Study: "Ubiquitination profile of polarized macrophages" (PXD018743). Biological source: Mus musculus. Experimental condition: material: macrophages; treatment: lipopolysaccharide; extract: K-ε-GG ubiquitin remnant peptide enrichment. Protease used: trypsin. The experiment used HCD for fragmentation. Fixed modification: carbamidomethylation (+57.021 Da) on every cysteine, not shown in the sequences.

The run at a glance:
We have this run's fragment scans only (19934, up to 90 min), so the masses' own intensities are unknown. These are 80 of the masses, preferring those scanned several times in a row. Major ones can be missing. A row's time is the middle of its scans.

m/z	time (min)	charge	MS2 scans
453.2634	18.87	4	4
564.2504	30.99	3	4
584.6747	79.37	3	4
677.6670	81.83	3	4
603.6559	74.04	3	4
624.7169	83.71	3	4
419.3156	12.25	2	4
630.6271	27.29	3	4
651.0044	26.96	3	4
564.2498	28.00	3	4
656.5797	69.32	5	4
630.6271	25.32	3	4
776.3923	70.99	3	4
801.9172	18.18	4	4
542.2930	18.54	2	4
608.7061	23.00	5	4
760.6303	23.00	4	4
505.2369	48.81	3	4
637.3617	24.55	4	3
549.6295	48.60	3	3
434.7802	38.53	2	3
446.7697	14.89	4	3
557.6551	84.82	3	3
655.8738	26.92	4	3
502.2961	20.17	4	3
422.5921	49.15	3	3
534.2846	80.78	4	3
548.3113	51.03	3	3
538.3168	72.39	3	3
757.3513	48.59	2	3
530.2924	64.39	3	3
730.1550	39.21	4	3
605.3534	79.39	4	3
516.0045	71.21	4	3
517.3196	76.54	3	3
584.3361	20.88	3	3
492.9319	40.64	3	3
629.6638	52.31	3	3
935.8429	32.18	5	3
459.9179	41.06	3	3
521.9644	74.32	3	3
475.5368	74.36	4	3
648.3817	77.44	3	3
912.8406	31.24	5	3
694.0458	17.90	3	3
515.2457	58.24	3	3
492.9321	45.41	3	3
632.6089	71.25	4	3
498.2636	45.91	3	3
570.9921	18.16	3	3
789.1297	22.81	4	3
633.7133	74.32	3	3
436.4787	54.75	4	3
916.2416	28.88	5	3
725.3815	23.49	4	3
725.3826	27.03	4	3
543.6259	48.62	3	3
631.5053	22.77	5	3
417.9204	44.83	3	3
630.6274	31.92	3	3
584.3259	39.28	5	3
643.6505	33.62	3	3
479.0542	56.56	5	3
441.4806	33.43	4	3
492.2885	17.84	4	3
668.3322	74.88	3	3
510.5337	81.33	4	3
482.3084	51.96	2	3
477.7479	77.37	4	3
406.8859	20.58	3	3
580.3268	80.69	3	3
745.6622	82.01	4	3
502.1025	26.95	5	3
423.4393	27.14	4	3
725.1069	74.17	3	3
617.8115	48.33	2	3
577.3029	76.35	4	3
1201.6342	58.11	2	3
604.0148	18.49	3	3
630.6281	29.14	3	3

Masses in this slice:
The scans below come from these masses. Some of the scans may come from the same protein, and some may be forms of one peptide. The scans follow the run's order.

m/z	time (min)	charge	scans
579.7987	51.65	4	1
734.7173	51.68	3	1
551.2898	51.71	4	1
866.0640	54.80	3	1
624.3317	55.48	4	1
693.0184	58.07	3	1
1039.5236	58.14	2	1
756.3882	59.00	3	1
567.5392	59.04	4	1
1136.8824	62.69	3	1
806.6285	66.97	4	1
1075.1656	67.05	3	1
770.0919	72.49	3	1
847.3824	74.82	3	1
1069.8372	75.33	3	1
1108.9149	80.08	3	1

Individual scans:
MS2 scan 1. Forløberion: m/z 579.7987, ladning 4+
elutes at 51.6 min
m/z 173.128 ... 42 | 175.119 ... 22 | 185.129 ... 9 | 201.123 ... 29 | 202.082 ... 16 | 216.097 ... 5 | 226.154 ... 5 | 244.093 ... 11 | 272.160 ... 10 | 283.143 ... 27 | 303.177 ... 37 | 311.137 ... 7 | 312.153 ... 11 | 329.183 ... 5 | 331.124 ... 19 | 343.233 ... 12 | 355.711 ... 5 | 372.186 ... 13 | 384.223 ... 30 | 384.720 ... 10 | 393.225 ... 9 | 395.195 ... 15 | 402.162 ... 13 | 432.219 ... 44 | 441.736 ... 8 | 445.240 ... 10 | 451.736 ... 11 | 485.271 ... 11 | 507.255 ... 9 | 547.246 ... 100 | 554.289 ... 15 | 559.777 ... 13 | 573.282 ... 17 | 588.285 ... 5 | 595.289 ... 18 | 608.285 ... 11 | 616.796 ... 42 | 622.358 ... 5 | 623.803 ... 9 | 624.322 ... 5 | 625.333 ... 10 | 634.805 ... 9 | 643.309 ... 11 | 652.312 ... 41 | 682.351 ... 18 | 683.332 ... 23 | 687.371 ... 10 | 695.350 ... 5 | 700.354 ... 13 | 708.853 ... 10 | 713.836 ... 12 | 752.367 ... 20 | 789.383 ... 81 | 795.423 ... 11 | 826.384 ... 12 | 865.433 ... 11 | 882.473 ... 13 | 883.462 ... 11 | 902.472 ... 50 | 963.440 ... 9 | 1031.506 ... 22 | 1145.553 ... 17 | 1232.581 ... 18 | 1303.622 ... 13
Fragment ions:
173.128  int(SL-CO)
175.119  y1
185.129  int(LA)
201.123  int(SL)
202.082  int(SN)
216.097  b2
244.093  int(NE)
272.160  int(SLA)
303.177  y3
312.153  b3-NH3
329.183  b3
331.124  int(SNE)
372.186  int(K(+114.04)E)
395.195  y6^2
402.162  int(ASNE)
432.219  y4
441.736  b7-H2O^2
451.736  y7^2
485.271  int(LK(+114.04)E)
507.255  y8-H2O^2
547.246  y5
554.289  b4-NH3
573.282  y9^2
608.285  y10-NH3^2
616.796  y10^2
643.309  y11-H2O^2
652.312  y11^2
682.351  b5-H2O
683.332  b5-NH3
700.354  b5
708.853  y12^2
752.367  y13^2
789.383  y6
882.473  b7-H2O
902.472  y7
1031.506  y8
1145.553  y9
1232.581  y10
1303.622  y11
Peptide matches: {"QSLK(+114.04)ELSLASNELK(+114.04)DEGAR": "90%"}
From: Ribonuclease inhibitor (Rnh1, Q91VI7)

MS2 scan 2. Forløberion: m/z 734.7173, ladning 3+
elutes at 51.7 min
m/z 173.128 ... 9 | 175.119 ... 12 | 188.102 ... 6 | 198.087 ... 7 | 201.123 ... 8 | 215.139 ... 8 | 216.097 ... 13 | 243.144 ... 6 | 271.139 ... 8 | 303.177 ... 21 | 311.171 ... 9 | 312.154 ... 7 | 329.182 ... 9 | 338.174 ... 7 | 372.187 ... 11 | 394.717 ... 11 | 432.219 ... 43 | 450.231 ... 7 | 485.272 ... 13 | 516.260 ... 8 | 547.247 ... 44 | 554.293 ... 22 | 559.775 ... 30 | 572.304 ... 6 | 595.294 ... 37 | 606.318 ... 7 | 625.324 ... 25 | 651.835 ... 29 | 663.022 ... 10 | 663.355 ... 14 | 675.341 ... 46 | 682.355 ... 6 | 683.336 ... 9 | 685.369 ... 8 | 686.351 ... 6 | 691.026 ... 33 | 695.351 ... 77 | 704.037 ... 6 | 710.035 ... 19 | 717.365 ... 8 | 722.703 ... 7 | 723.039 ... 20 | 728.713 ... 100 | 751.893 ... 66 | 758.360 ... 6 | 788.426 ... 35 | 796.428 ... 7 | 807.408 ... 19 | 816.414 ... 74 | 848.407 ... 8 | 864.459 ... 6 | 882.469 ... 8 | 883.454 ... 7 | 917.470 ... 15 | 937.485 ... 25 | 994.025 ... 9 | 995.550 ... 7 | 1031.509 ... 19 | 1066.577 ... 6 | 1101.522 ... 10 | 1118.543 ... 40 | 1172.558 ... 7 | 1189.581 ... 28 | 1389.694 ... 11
Compared with scan 1, the neutral mass is about 114.04 Da lighter. Recurring here: that scan's b2, b3, y1, y3, y4 and y5. Shifted by that mass, divided by the ion's charge: scan 1's y6 to 675.341, y6^2 to 338.174, y7 to 788.426, y7^2 to 394.717, y8 to 917.470.
Fragment ions:
173.128  int(SL-CO)
175.119  y1
188.102  a2
198.087  b2-H2O
201.123  int(SL)
216.097  b2
303.177  y3
311.171  b3-H2O
312.154  b3-NH3
329.182  b3
338.174  y6^2
372.187  int(K(+114.04)E)
394.717  y7^2
432.219  y4
450.231  y8-H2O^2
485.272  int(LK(+114.04)E)
516.260  y9^2
547.247  y5
554.293  b4-NH3
559.775  y10^2
572.304  int(SLK(+114.04)E)
595.294  y11^2
625.324  y16^3
651.835  y12^2
663.022  y17^3
663.355  y17^3 iso1
675.341  y6
682.355  b5-H2O
683.336  b5-NH3
686.351  y13-H2O^2
695.351  y13^2
728.713  prec-H2O^3
751.893  y14^2
788.426  y7
807.408  y15-H2O^2
816.414  y15^2
882.469  b7-H2O
883.454  b7-NH3
917.470  y8
937.485  y16^2
994.025  y17^2
995.550  b8-H2O
1031.509  y9
1101.522  y10-NH3
1118.543  y10
1172.558  y11-NH3
1189.581  y11
1389.694  y13
Peptide matches: {"QSLK(+114.04)ELSLASNELKDEGAR": "99%"}
From: Ribonuclease inhibitor (Rnh1, Q91VI7)

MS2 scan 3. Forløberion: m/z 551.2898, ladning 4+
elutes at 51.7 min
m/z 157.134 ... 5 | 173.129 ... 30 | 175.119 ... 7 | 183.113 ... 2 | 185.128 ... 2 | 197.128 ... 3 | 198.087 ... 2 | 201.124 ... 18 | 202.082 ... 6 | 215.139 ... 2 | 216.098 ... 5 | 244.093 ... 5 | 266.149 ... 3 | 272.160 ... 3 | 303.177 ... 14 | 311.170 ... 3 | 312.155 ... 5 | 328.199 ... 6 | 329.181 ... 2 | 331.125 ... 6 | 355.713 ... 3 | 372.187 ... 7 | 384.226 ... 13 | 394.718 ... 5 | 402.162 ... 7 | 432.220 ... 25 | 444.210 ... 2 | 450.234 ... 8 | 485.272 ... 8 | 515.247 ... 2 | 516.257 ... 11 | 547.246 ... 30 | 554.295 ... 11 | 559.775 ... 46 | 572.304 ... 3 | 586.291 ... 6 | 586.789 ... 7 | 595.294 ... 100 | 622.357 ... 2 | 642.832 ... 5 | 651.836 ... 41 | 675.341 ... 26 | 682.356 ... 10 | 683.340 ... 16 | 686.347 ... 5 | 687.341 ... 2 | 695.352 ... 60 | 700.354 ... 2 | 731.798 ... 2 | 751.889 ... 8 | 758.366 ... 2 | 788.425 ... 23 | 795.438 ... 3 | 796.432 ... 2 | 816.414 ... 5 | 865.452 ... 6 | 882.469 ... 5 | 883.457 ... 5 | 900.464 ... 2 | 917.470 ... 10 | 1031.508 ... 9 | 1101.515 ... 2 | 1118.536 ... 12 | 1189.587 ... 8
Same neutral mass as scan 2, in a different charge state and at about the same time. Recurring here: scan 2's y10, y10^2, y11, y11^2, y12^2, y13^2, y14^2 and y15^2.
Fragment ions:
157.134  int(LA-CO)
173.129  int(SL-CO)
175.119  y1
183.113  int(SL-H2O)
185.128  int(LA)
198.087  b2-H2O
201.124  int(SL)
202.082  int(SN)
216.098  b2
244.093  int(NE)
272.160  int(SLA)
303.177  y3
311.170  b3-H2O
312.155  b3-NH3
329.181  b3
331.125  int(SNE)
372.187  int(K(+114.04)E)
394.718  y7^2
402.162  int(ASNE)
432.220  y4
444.210  int(SNEL)
450.234  y8-H2O^2
485.272  int(LK(+114.04)E)
516.257  y9^2
547.246  y5
554.295  b4-NH3
559.775  y10^2
572.304  int(SLK(+114.04)E)
586.291  y11-H2O^2
586.789  y11-H2O^2 iso1
595.294  y11^2
642.832  y12-H2O^2
651.836  y12^2
675.341  y6
682.356  b5-H2O
683.340  b5-NH3
686.347  y13-H2O^2
695.352  y13^2
700.354  b5
751.889  y14^2
788.425  y7
795.438  b6-H2O
816.414  y15^2
882.469  b7-H2O
883.457  b7-NH3
917.470  y8
1031.508  y9
1101.515  y10-NH3
1118.536  y10
1189.587  y11
Peptide matches: {"QSLK(+114.04)ELSLASNELKDEGAR": "99%"}
From: Ribonuclease inhibitor (Rnh1, Q91VI7)

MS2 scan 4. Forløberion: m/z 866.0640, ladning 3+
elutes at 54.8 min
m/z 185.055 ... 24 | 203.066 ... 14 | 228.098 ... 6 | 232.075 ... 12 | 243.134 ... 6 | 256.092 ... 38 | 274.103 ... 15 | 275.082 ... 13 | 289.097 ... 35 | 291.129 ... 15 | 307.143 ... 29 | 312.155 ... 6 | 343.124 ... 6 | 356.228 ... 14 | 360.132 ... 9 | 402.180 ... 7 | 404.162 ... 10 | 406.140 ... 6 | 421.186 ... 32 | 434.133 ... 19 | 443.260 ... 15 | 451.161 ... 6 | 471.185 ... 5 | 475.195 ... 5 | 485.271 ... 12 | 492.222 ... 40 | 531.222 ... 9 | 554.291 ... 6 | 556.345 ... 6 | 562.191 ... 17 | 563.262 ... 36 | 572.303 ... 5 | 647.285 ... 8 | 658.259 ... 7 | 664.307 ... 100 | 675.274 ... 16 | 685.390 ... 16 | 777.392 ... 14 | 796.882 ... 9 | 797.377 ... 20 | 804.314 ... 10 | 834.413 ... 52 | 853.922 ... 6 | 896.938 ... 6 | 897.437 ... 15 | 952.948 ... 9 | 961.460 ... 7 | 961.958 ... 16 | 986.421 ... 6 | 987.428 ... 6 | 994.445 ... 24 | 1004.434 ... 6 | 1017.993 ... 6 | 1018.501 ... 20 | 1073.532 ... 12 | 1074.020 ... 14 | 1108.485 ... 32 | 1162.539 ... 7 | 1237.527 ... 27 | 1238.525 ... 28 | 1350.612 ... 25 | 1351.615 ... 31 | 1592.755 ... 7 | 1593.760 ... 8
Fragment ions:
185.055  b2-H2O
203.066  b2
232.075  int(AC)
243.134  int(LE)
256.092  b3-H2O
274.103  b3
275.082  int(NC)
289.097  int(CQ)
307.143  y2
356.228  int(LK(+114.04))
360.132  int(ACQ)
402.180  int(CQL)
404.162  y3-NH3
406.140  a4
421.186  y3
434.133  b4
443.260  int(SLK(+114.04))
475.195  y4-NH3
485.271  int(K(+114.04)LE)
492.222  y4
531.222  int(CQLE)
556.345  int(SLK(+114.04)L)
562.191  b5
563.262  y5
572.303  int(ESLK(+114.04))
647.285  y6-NH3
664.307  y6
675.274  b6
777.392  y7
796.882  y13^2
804.314  b7
834.413  y8
896.938  y15^2
952.948  y16-NH3^2
961.460  y16^2
961.958  y16^2 iso1
986.421  b9-H2O
987.428  b9-H2O iso1
994.445  y9
1004.434  b9
1017.993  y17^2
1108.485  y10
1237.527  y11
1238.525  y11 iso1
1350.612  y12
1351.615  y12 iso1
1592.755  y13
1593.760  y13 iso1
Peptide matches: {"DSACQLESLK(+114.04)LENCGITAANCK": "99%"}
From: Ribonuclease inhibitor (Rnh1, Q91VI7)

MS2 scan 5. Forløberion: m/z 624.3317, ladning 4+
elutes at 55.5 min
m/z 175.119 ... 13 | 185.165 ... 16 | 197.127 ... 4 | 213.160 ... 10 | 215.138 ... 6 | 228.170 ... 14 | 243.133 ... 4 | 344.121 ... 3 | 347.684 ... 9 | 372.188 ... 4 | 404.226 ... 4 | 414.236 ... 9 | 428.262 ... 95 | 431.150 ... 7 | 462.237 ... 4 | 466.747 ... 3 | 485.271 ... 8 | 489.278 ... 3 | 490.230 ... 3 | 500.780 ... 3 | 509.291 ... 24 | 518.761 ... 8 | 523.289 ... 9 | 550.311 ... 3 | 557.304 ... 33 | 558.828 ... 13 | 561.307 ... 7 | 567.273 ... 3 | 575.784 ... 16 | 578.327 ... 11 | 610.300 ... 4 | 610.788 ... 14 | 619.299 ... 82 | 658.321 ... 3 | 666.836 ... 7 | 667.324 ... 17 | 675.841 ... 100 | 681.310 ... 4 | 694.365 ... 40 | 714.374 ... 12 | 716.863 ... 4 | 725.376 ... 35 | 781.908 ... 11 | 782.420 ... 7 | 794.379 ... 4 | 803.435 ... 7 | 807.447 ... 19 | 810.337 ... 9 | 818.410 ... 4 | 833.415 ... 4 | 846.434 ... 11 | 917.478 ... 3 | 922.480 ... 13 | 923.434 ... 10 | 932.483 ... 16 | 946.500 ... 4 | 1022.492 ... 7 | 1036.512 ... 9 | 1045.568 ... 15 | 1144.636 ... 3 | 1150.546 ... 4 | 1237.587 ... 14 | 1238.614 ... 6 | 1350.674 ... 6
Fragment ions:
175.119  y1
185.165  int(LV-CO)
213.160  int(LV)
215.138  int(EL-CO)
228.170  b2
243.133  int(EL)
344.121  int(NND)
347.684  y6^2
372.188  int(K(+114.04)E)
404.226  y7^2
414.236  b4
428.262  y4
431.150  int(SNND)
462.237  int(KADF)
466.747  b7^2
485.271  int(K(+114.04)EL)
518.761  y9^2
523.289  b8^2
557.304  y5
561.307  b5
567.273  y10-NH3^2
575.784  y10^2
610.300  y11-H2O^2
610.788  y11-NH3^2
619.299  y11^2
666.836  y12-H2O^2
667.324  y12-NH3^2
675.841  y12^2
694.365  y6
716.863  y13-NH3^2
725.376  y13^2
781.908  y14^2
803.435  b6
807.447  y7
846.434  y15^2
922.480  y8
932.483  b7
1036.512  y9
1045.568  b8
1144.636  b9
1237.587  y11
1350.674  y12
Peptide matches: {"VKADFK(+114.04)ELVLSNNDLHEPGVR": "99%"}
From: Ribonuclease inhibitor (Rnh1, Q91VI7)

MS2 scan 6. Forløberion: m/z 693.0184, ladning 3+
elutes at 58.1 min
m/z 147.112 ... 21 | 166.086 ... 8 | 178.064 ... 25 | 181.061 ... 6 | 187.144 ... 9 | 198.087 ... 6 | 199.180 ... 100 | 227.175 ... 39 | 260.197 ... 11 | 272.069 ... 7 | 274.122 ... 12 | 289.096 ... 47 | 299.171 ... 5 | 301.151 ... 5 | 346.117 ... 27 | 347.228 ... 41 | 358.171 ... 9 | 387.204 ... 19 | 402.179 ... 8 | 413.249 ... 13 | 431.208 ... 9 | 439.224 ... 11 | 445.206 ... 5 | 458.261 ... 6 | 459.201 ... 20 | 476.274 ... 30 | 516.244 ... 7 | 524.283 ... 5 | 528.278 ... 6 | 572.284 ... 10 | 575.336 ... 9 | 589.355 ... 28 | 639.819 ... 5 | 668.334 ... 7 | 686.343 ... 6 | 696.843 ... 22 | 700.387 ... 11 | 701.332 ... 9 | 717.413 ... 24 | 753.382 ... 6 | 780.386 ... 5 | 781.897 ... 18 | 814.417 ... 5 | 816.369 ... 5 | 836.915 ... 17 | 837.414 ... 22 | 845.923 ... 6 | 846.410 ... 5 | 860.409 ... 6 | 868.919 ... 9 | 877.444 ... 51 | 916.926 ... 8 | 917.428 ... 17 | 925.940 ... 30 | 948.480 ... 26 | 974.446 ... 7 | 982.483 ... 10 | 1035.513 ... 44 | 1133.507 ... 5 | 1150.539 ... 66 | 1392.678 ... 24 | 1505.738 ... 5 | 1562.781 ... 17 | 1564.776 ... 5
Fragment ions:
147.112  y1
199.180  a2
227.175  b2
260.197  y2
274.122  int(LC)
289.096  int(CQ)
299.171  int(QGL)
346.117  int(CQG)
347.228  y3
358.171  int(K(+114.04)D)
387.204  b3
402.179  int(LCQ)
413.249  int(GLK(+114.04))
439.224  y7^2
445.206  int(K(+114.04)DS)
458.261  y4-H2O
459.201  int(LCQG)
476.274  y4
516.244  int(K(+114.04)DSA)
528.278  int(GLK(+114.04)D)
572.284  b5
589.355  y5
696.843  y11^2
700.387  y6-NH3
717.413  y6
753.382  y12^2
781.897  y13^2
836.915  y14-H2O^2
837.414  y14-NH3^2
845.923  y14^2
860.409  y7-NH3
877.444  y7
916.926  y15-H2O^2
917.428  y15-NH3^2
925.940  y15^2
948.480  y8
982.483  y16^2
1035.513  y9
1133.507  y10-NH3
1150.539  y10
1392.678  y11
1562.781  y13
Peptide matches: {"ILCQGLK(+114.04)DSACQLESLK": "99%"}
From: Ribonuclease inhibitor (Rnh1, Q91VI7)

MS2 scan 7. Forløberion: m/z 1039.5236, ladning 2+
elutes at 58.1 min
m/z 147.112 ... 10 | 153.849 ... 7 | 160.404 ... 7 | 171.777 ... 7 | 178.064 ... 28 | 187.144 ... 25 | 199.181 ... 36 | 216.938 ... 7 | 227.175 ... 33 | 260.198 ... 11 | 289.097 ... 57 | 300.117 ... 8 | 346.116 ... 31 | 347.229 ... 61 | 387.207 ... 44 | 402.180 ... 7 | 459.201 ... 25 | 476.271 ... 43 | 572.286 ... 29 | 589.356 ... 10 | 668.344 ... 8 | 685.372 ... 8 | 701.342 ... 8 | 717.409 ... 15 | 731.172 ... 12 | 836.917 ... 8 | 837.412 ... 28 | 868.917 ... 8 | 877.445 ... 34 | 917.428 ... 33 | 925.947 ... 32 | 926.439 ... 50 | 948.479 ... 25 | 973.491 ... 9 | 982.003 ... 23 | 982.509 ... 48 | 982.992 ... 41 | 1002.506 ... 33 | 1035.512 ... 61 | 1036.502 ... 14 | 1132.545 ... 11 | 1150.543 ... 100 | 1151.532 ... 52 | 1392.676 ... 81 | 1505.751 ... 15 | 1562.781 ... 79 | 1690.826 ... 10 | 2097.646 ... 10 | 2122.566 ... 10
Fragment ions:
147.112  y1
199.181  a2
227.175  b2
260.198  y2
289.097  int(CQ)
346.116  int(CQG)
347.229  y3
387.207  b3
402.180  int(LCQ)
459.201  int(LCQG)
476.271  y4
572.286  b5
589.356  y5
668.344  b6-NH3
685.372  b6
717.409  y6
836.917  y14-H2O^2
837.412  y14-NH3^2
877.445  y7
917.428  y15-NH3^2
925.947  y15^2
948.479  y8
973.491  y16-H2O^2
1035.512  y9
1132.545  y10-H2O
1150.543  y10
1392.676  y11
1505.751  y12
1562.781  y13
1690.826  y14
Peptide matches: {"ILCQGLK(+114.04)DSACQLESLK as its M+1 isotope": "99%"}
From: Ribonuclease inhibitor (Rnh1, Q91VI7)

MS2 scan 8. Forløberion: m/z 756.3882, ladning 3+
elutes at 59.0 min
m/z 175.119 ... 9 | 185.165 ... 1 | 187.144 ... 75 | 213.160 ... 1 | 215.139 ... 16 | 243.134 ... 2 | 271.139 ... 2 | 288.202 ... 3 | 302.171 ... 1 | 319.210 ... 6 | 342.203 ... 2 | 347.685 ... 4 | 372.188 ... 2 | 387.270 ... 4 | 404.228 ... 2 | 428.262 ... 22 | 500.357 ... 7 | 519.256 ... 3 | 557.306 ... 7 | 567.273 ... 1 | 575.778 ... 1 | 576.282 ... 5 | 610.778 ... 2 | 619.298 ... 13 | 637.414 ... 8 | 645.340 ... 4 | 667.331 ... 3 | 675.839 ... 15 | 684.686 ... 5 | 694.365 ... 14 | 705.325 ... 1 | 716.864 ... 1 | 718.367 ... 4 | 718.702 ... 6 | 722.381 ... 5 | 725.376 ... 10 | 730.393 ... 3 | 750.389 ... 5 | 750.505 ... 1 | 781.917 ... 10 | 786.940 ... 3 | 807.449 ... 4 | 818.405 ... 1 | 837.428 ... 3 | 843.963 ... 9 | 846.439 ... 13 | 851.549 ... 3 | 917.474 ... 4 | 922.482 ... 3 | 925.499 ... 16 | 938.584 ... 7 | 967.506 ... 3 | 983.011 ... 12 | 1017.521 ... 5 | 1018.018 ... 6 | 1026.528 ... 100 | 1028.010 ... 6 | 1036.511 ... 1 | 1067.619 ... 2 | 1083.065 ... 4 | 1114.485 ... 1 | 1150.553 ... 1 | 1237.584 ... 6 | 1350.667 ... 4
Compared with scan 5, this peptide measures about 227.15 Da lighter. Shared peaks include scan 5's y10^2, y11, y11^2, y12, y12^2, y13^2, y14^2 and y15^2. Shifted by that mass: that scan's b6 to 576.282 (b4 here), b7 to 705.325 (b5 here), b8 to 818.405 (b6 here), b9 to 917.474 (b7 here).
Fragment ions:
175.119  y1
342.203  int(ELV)
347.685  y6^2
404.228  y7^2
428.262  y4
519.256  int(FK(+114.04)E)
557.306  y5
567.273  y10-NH3^2
575.778  y10^2
576.282  b4
610.778  y11-NH3^2
619.298  y11^2
645.340  y16^3
667.331  y12-NH3^2
675.839  y12^2
694.365  y6
705.325  b5
716.864  y13-NH3^2
725.376  y13^2
750.389  prec-H2O^3
781.917  y14^2
807.449  y7
818.405  b6
837.428  y15-H2O^2
846.439  y15^2
917.474  b7
922.482  y8
967.506  y16^2
1036.511  y9
1150.553  y10
1237.584  y11
1350.667  y12
Peptide matches: {"ADFK(+114.04)ELVLSNNDLHEPGVR": "99%"}
From: Ribonuclease inhibitor (Rnh1, Q91VI7)

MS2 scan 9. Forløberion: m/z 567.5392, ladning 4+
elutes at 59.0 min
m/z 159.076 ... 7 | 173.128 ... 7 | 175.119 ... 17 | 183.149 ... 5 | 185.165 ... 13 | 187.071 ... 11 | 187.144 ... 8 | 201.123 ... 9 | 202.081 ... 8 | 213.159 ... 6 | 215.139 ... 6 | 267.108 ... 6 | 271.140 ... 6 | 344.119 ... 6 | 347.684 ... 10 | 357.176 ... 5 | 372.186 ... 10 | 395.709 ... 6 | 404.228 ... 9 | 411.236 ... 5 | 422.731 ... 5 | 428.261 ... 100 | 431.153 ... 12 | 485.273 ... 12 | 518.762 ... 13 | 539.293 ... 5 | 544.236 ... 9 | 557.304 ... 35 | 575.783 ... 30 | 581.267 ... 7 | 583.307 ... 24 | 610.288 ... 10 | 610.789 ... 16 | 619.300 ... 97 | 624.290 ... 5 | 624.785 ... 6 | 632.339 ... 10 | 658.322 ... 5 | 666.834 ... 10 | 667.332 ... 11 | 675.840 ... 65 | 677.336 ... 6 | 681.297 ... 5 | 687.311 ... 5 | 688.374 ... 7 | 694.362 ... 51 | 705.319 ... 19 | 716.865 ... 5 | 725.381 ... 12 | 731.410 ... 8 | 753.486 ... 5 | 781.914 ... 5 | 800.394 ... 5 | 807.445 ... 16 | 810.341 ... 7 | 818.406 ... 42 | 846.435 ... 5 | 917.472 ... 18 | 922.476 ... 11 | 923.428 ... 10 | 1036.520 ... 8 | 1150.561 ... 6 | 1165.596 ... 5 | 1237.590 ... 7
Same neutral mass as scan 8, in a different charge state and at about the same time. The peaks in common include scan 8's y10, y10^2, y11, y11^2, y12^2, y13^2, y14^2 and y15^2.
Fragment ions:
159.076  a2
173.128  int(LS-CO)
175.119  y1
185.165  int(LV-CO)
187.071  b2
201.123  int(LS)
202.081  int(SN)
213.159  int(LV)
267.108  int(HE)
344.119  int(NND)
347.684  y6^2
372.186  int(K(+114.04)E)
395.709  y7-NH3^2
404.228  y7^2
411.236  y4-NH3
428.261  y4
431.153  int(SNND)
485.273  int(K(+114.04)EL)
518.762  y9^2
539.293  y5-H2O
557.304  y5
575.783  y10^2
610.288  y11-H2O^2
610.789  y11-NH3^2
619.300  y11^2
632.339  int(FK(+114.04)EL)
666.834  y12-H2O^2
667.332  y12-NH3^2
675.840  y12^2
677.336  y6-NH3
687.311  b5-H2O
694.362  y6
705.319  b5
716.865  y13-NH3^2
725.381  y13^2
781.914  y14^2
800.394  b6-H2O
807.445  y7
818.406  b6
846.435  y15^2
917.472  b7
922.476  y8
1036.520  y9
1150.561  y10
1237.590  y11
Peptide matches: {"ADFK(+114.04)ELVLSNNDLHEPGVR": "99%"}
From: Ribonuclease inhibitor (Rnh1, Q91VI7)

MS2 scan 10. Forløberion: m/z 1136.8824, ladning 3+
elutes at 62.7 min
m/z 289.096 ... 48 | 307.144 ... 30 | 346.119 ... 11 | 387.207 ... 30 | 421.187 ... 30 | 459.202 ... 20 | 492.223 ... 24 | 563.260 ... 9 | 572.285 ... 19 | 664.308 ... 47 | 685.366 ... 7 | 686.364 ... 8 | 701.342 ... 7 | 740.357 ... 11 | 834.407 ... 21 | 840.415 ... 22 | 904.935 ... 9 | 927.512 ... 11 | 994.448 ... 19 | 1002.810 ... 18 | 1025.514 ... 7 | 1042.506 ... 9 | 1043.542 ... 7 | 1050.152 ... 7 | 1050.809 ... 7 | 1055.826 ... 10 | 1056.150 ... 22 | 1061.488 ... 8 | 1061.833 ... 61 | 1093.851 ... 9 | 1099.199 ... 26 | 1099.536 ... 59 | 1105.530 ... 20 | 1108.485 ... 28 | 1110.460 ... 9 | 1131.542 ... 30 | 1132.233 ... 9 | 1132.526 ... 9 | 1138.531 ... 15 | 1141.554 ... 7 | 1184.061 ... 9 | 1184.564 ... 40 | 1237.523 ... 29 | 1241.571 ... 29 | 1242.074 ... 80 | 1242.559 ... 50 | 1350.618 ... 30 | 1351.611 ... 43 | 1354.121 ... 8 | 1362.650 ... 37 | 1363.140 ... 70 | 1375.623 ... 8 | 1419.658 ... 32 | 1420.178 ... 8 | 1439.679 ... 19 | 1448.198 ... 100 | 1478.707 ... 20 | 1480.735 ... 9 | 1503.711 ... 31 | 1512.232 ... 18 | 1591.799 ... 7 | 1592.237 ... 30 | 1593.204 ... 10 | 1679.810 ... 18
Against scan 4, this peptide measures about 812.46 Da heavier. Recurring here: scan 4's y4, y5, y6, y8, y9, y10, y11 and y12.
Fragment ions:
307.144  y2
346.119  int(CQG)
387.207  b3
421.187  y3
459.202  int(LCQG)
492.223  y4
563.260  y5
572.285  b5
664.308  y6
685.366  b6
834.407  y8
927.512  b7
994.448  y9
1025.514  b8-NH3
1061.488  y27^3
1108.485  y10
1131.542  y20-H2O^2
1184.061  y21^2
1237.523  y11
1241.571  y22^2
1242.074  y22^2 iso1
1350.618  y12
1351.611  y12 iso1
1354.121  y23-NH3^2
1362.650  y23^2
1363.140  y23^2 iso1
1478.707  y13
1591.799  y14
Peptide matches: {"ILCQGLK(+114.04)DSACQLESLKLENCGITAANCK": "99%"}
From: Ribonuclease inhibitor (Rnh1, Q91VI7)

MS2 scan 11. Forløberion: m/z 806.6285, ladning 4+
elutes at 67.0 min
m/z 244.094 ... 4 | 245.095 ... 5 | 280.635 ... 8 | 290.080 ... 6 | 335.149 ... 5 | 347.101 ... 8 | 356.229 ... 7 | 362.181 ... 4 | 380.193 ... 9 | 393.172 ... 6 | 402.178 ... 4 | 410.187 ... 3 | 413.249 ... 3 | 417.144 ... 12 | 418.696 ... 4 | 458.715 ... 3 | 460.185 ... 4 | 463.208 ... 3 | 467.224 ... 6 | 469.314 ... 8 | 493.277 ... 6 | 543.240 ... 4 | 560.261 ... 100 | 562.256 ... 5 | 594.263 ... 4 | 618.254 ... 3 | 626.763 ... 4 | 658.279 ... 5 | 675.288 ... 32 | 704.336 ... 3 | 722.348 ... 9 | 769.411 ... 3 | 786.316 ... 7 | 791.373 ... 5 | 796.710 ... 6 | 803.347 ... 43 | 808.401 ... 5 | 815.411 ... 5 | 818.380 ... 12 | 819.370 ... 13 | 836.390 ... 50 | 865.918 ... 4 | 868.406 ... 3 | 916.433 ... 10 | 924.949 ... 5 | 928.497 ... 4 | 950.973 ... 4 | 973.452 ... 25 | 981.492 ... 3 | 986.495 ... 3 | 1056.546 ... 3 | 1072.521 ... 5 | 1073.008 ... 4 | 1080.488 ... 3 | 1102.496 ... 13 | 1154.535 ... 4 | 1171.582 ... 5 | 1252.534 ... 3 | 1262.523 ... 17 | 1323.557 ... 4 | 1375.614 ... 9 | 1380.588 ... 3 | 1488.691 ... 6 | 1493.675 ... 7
Fragment ions:
244.094  int(QD)
245.095  int(PM(+15.99))
280.635  y4^2
290.080  int(CE)
335.149  y2
347.101  int(CEG)
356.229  int(LK(+114.04))
362.181  b3-H2O
380.193  b3
393.172  y6-H2O^2
402.178  y6^2
410.187  b7-NH3^2
413.249  int(GLK(+114.04))
417.144  int(PM(+15.99)GD)
418.696  b7^2
458.715  y7^2
460.185  int(LCEG)
463.208  y3
467.224  b8^2
469.314  int(LK(+114.04)L)
493.277  b4
543.240  y4-NH3
560.261  y4
618.254  b11-NH3^2
626.763  b11^2
675.288  y5
704.336  b6-H2O
722.348  b6
786.316  y6-NH3
796.710  y20^3
803.347  y6
808.401  a7
818.380  b7-H2O
819.370  b7-NH3
836.390  b7
865.918  y13^2
868.406  b15^2
916.433  y7
924.949  b16^2
950.973  y15^2
973.452  y8
981.492  b17^2
986.495  y16^2
1072.521  y18^2
1080.488  b9
1102.496  y9
1154.535  b20^2
1252.534  b11
1262.523  y10
1323.557  b12
1375.614  y11
1380.588  b13
1488.691  y12
1493.675  b14
Peptide matches: {"ELHLNDNPM(+15.99)GDAGLK(+114.04)LLCEGLQDPQCR": "99%"}
From: Ribonuclease inhibitor (Rnh1, Q91VI7)

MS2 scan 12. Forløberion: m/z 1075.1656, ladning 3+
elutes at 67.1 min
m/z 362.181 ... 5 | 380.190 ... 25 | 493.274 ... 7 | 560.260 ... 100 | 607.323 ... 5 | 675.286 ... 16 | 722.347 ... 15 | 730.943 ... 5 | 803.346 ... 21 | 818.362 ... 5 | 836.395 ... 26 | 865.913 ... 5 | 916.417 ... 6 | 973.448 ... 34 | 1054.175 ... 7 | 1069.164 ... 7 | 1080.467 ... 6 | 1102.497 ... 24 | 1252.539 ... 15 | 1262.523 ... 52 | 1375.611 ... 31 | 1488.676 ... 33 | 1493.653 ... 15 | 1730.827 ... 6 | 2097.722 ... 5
The same neutral mass as scan 11, at another charge and at about the same time. Recurring here: scan 11's y6, y7, y8, y9, y10, y11, y12 and y13^2.
Fragment ions:
362.181  b3-H2O
380.190  b3
493.274  b4
560.260  y4
607.323  b5
675.286  y5
722.347  b6
803.346  y6
836.395  b7
865.913  y13^2
916.417  y7
973.448  y8
1069.164  prec-H2O^3
1080.467  b9
1102.497  y9
1252.539  b11
1262.523  y10
1375.611  y11
1488.676  y12
1493.653  b14
1730.827  y13
Peptide matches: {"ELHLNDNPM(+15.99)GDAGLK(+114.04)LLCEGLQDPQCR": "99%"}
From: Ribonuclease inhibitor (Rnh1, Q91VI7)

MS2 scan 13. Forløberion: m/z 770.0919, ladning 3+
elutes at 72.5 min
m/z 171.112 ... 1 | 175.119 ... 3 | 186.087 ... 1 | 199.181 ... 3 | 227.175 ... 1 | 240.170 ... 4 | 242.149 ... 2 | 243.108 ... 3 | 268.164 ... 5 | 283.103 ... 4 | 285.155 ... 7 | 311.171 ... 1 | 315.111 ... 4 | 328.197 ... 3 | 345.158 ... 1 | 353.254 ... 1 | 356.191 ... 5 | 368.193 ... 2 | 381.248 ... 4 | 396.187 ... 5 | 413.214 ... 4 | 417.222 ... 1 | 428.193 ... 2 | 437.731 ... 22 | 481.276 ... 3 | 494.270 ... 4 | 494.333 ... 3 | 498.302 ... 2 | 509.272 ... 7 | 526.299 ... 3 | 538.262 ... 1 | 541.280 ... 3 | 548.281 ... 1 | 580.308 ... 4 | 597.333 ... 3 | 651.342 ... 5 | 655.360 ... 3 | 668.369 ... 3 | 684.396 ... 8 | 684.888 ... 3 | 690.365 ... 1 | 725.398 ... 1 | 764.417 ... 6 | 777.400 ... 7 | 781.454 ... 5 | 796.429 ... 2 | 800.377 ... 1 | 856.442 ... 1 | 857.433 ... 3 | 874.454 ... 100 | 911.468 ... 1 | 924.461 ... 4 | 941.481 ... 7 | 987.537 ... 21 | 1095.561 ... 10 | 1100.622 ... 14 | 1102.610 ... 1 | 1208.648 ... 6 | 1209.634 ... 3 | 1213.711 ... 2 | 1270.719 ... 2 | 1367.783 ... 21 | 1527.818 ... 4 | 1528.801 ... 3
Fragment ions:
171.112  b2
175.119  y1
186.087  int(NA)
199.181  int(LL-CO)
227.175  int(LL)
242.149  int(AGI)
243.108  int(GNA)
268.164  int(PGL)
285.155  b3
315.111  int(CPG)
328.197  a4
345.158  int(ALC)
356.191  b4
381.248  int(PGLL)
396.187  b5-NH3
413.214  b5
428.193  int(LCPG)
437.731  y6^2
494.270  y7^2
494.333  int(PGLLL)
498.302  a6
509.272  b6-NH3
526.299  b6
580.308  b7-NH3
597.333  b7
651.342  b8-NH3
668.369  b8
684.396  y11^2
690.365  y4
764.417  y12^2
777.400  y5
781.454  b9
856.442  y6-H2O
857.433  y6-NH3
874.454  y6
924.461  b10-NH3
941.481  b10
987.537  y7
1095.561  b12
1100.622  y8
1208.648  b13
1213.711  y9
1270.719  y10
1367.783  y11
1527.818  y12
Peptide matches: {"LGNAGIAALCPGLLLPSCK(+114.04)LR": "99%"}
From: Ribonuclease inhibitor (Rnh1, Q91VI7)

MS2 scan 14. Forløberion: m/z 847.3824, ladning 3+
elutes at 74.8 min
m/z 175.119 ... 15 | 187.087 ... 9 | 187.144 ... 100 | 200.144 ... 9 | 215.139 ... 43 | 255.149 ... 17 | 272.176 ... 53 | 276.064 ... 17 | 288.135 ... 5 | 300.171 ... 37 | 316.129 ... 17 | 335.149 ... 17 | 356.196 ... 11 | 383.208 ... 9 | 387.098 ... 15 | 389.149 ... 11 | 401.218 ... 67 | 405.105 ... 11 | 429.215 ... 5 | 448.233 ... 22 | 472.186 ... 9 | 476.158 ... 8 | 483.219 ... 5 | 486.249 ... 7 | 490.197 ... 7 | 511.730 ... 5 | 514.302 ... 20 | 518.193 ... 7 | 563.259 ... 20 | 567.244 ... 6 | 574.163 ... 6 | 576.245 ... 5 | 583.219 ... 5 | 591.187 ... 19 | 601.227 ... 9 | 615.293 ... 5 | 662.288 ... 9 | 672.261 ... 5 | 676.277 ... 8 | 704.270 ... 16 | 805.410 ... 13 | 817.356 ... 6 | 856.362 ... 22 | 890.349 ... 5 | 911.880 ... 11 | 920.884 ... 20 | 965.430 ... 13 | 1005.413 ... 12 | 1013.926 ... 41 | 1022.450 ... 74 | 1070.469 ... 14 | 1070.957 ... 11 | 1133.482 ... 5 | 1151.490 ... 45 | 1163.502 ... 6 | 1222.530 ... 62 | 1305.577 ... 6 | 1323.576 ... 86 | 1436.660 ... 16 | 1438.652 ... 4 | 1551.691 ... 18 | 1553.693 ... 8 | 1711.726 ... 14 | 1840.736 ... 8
Fragment ions:
175.119  y1
187.144  a2
215.139  b2
272.176  int(LW-CO)
276.064  int(CD)
288.135  int(WE-CO)
300.171  int(LW)
316.129  int(WE)
335.149  y2
383.208  b3-H2O
387.098  int(ECD-H2O)
389.149  int(CDI)
401.218  b3
405.105  int(ECD)
429.215  int(LWE)
448.233  y3
476.158  int(WEC)
483.219  y6^2
486.249  int(WLW)
490.197  int(CDIT)
511.730  y7^2
514.302  b4
518.193  int(ECDI)
563.259  y4
567.244  y8-H2O^2
576.245  y8^2
591.187  int(WECD)
615.293  int(WLWE)
662.288  y10^2
856.362  y13^2
911.880  y14-H2O^2
920.884  y14^2
965.430  y6
1005.413  y7-NH3
1013.926  y15^2
1022.450  y7
1070.469  y16^2
1133.482  y8-H2O
1151.490  y8
1163.502  y17^2
1222.530  y9
1305.577  y10-H2O
1323.576  y10
1436.660  y11
1551.691  y12
1711.726  y13
Peptide matches: {"TLWLWECDITAEGCK(+114.04)DLCR": "99%"}
From: Ribonuclease inhibitor (Rnh1, Q91VI7)

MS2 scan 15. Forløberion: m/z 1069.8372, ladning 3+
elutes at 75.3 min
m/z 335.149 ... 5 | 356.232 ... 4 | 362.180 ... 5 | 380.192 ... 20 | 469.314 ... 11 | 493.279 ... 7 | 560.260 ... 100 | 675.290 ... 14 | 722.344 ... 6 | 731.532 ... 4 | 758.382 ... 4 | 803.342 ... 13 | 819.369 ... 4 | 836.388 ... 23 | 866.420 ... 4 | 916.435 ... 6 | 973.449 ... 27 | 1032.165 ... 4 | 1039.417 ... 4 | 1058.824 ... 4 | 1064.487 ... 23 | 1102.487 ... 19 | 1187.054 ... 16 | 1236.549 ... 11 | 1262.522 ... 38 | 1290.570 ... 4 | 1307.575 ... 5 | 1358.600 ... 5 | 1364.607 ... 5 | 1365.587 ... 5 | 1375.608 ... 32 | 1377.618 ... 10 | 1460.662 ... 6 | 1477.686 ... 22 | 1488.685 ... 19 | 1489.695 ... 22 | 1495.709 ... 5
Against scan 12, the neutral mass is about 15.99 Da lighter. Shared peaks include scan 12's y5, y6, y7, y8, y9, y10, y11 and y12. Moved by the same mass: scan 12's b9 to 1064.487, b11 to 1236.549, b14 to 1477.686.
Fragment ions:
335.149  y2
356.232  int(LK(+114.04))
362.180  b3-H2O
380.192  b3
469.314  int(LK(+114.04)L)
493.279  b4
560.260  y4
675.290  y5
722.344  b6
803.342  y6
819.369  b7-NH3
836.388  b7
916.435  y7
973.449  y8
1064.487  b9
1102.487  y9
1236.549  b11
1262.522  y10
1307.575  b12
1358.600  y11-NH3
1364.607  b13
1375.608  y11
1460.662  b14-NH3
1477.686  b14
1488.685  y12
1489.695  y12 iso1
Peptide matches: {"ELHLNDNPMGDAGLK(+114.04)LLCEGLQDPQCR": "99%"}
From: Ribonuclease inhibitor (Rnh1, Q91VI7)

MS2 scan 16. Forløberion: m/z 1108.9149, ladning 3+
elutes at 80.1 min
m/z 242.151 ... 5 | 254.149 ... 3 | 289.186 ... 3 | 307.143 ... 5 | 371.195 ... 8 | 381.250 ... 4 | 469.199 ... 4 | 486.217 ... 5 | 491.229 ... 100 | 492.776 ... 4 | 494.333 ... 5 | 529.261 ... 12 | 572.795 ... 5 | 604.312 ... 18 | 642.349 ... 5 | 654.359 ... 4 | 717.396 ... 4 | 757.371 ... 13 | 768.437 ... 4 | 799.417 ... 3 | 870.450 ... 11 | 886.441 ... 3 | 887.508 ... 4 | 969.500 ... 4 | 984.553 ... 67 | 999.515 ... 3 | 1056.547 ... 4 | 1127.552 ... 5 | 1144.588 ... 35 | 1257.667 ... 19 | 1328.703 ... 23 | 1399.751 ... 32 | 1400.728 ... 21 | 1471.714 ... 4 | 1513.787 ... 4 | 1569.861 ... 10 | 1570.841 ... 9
Fragment ions:
242.151  int(LQ)
254.149  b3-H2O
307.143  y2
371.195  int(LQE)
381.250  int(PGLL)
486.217  int(QELD)
491.229  y4
492.776  y9^2
494.333  int(PGLLL)
529.261  b5
572.795  y10^2
604.312  y5
642.349  b6
717.396  y6
757.371  b7
870.450  b8
887.508  y8
984.553  y9
1127.552  y10-NH3
1144.588  y10
1257.667  y11
1328.703  y12
1399.751  y13
1513.787  b13
1569.861  y15
Peptide matches: {"ASLQELDLSSNK(+114.04)LGNAGIAALCPGLLLPSCK": "99%"}
From: Ribonuclease inhibitor (Rnh1, Q91VI7)

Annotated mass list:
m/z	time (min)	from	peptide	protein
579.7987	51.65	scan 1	QSLK(+114.04)ELSLASNELK(+114.04)DEGAR	Rnh1
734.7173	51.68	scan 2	QSLK(+114.04)ELSLASNELKDEGAR	Rnh1
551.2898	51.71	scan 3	QSLK(+114.04)ELSLASNELKDEGAR	Rnh1
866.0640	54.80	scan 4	DSACQLESLK(+114.04)LENCGITAANCK	Rnh1
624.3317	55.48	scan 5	VKADFK(+114.04)ELVLSNNDLHEPGVR	Rnh1
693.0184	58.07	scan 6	ILCQGLK(+114.04)DSACQLESLK	Rnh1
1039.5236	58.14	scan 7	ILCQGLK(+114.04)DSACQLESLK as its M+1 isotope	Rnh1
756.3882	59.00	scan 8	ADFK(+114.04)ELVLSNNDLHEPGVR	Rnh1
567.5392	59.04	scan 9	ADFK(+114.04)ELVLSNNDLHEPGVR	Rnh1
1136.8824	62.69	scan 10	ILCQGLK(+114.04)DSACQLESLKLENCGITAANCK	Rnh1
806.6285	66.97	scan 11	ELHLNDNPM(+15.99)GDAGLK(+114.04)LLCEGLQDPQCR	Rnh1
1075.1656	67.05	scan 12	ELHLNDNPM(+15.99)GDAGLK(+114.04)LLCEGLQDPQCR	Rnh1
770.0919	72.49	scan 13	LGNAGIAALCPGLLLPSCK(+114.04)LR	Rnh1
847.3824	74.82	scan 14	TLWLWECDITAEGCK(+114.04)DLCR	Rnh1
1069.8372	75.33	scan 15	ELHLNDNPMGDAGLK(+114.04)LLCEGLQDPQCR	Rnh1
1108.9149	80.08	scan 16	ASLQELDLSSNK(+114.04)LGNAGIAALCPGLLLPSCK	Rnh1

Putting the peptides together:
- Scans 1, 2, 3, 4, 5, 6, 7, 8, 9, 10, 11, 12, 13, 14, 15 and 16: 10 peptides of Ribonuclease inhibitor (Rnh1, Q91VI7). These scans cover residues 112-138, 163-212, 222-273 and 279-297 of its 456 residues.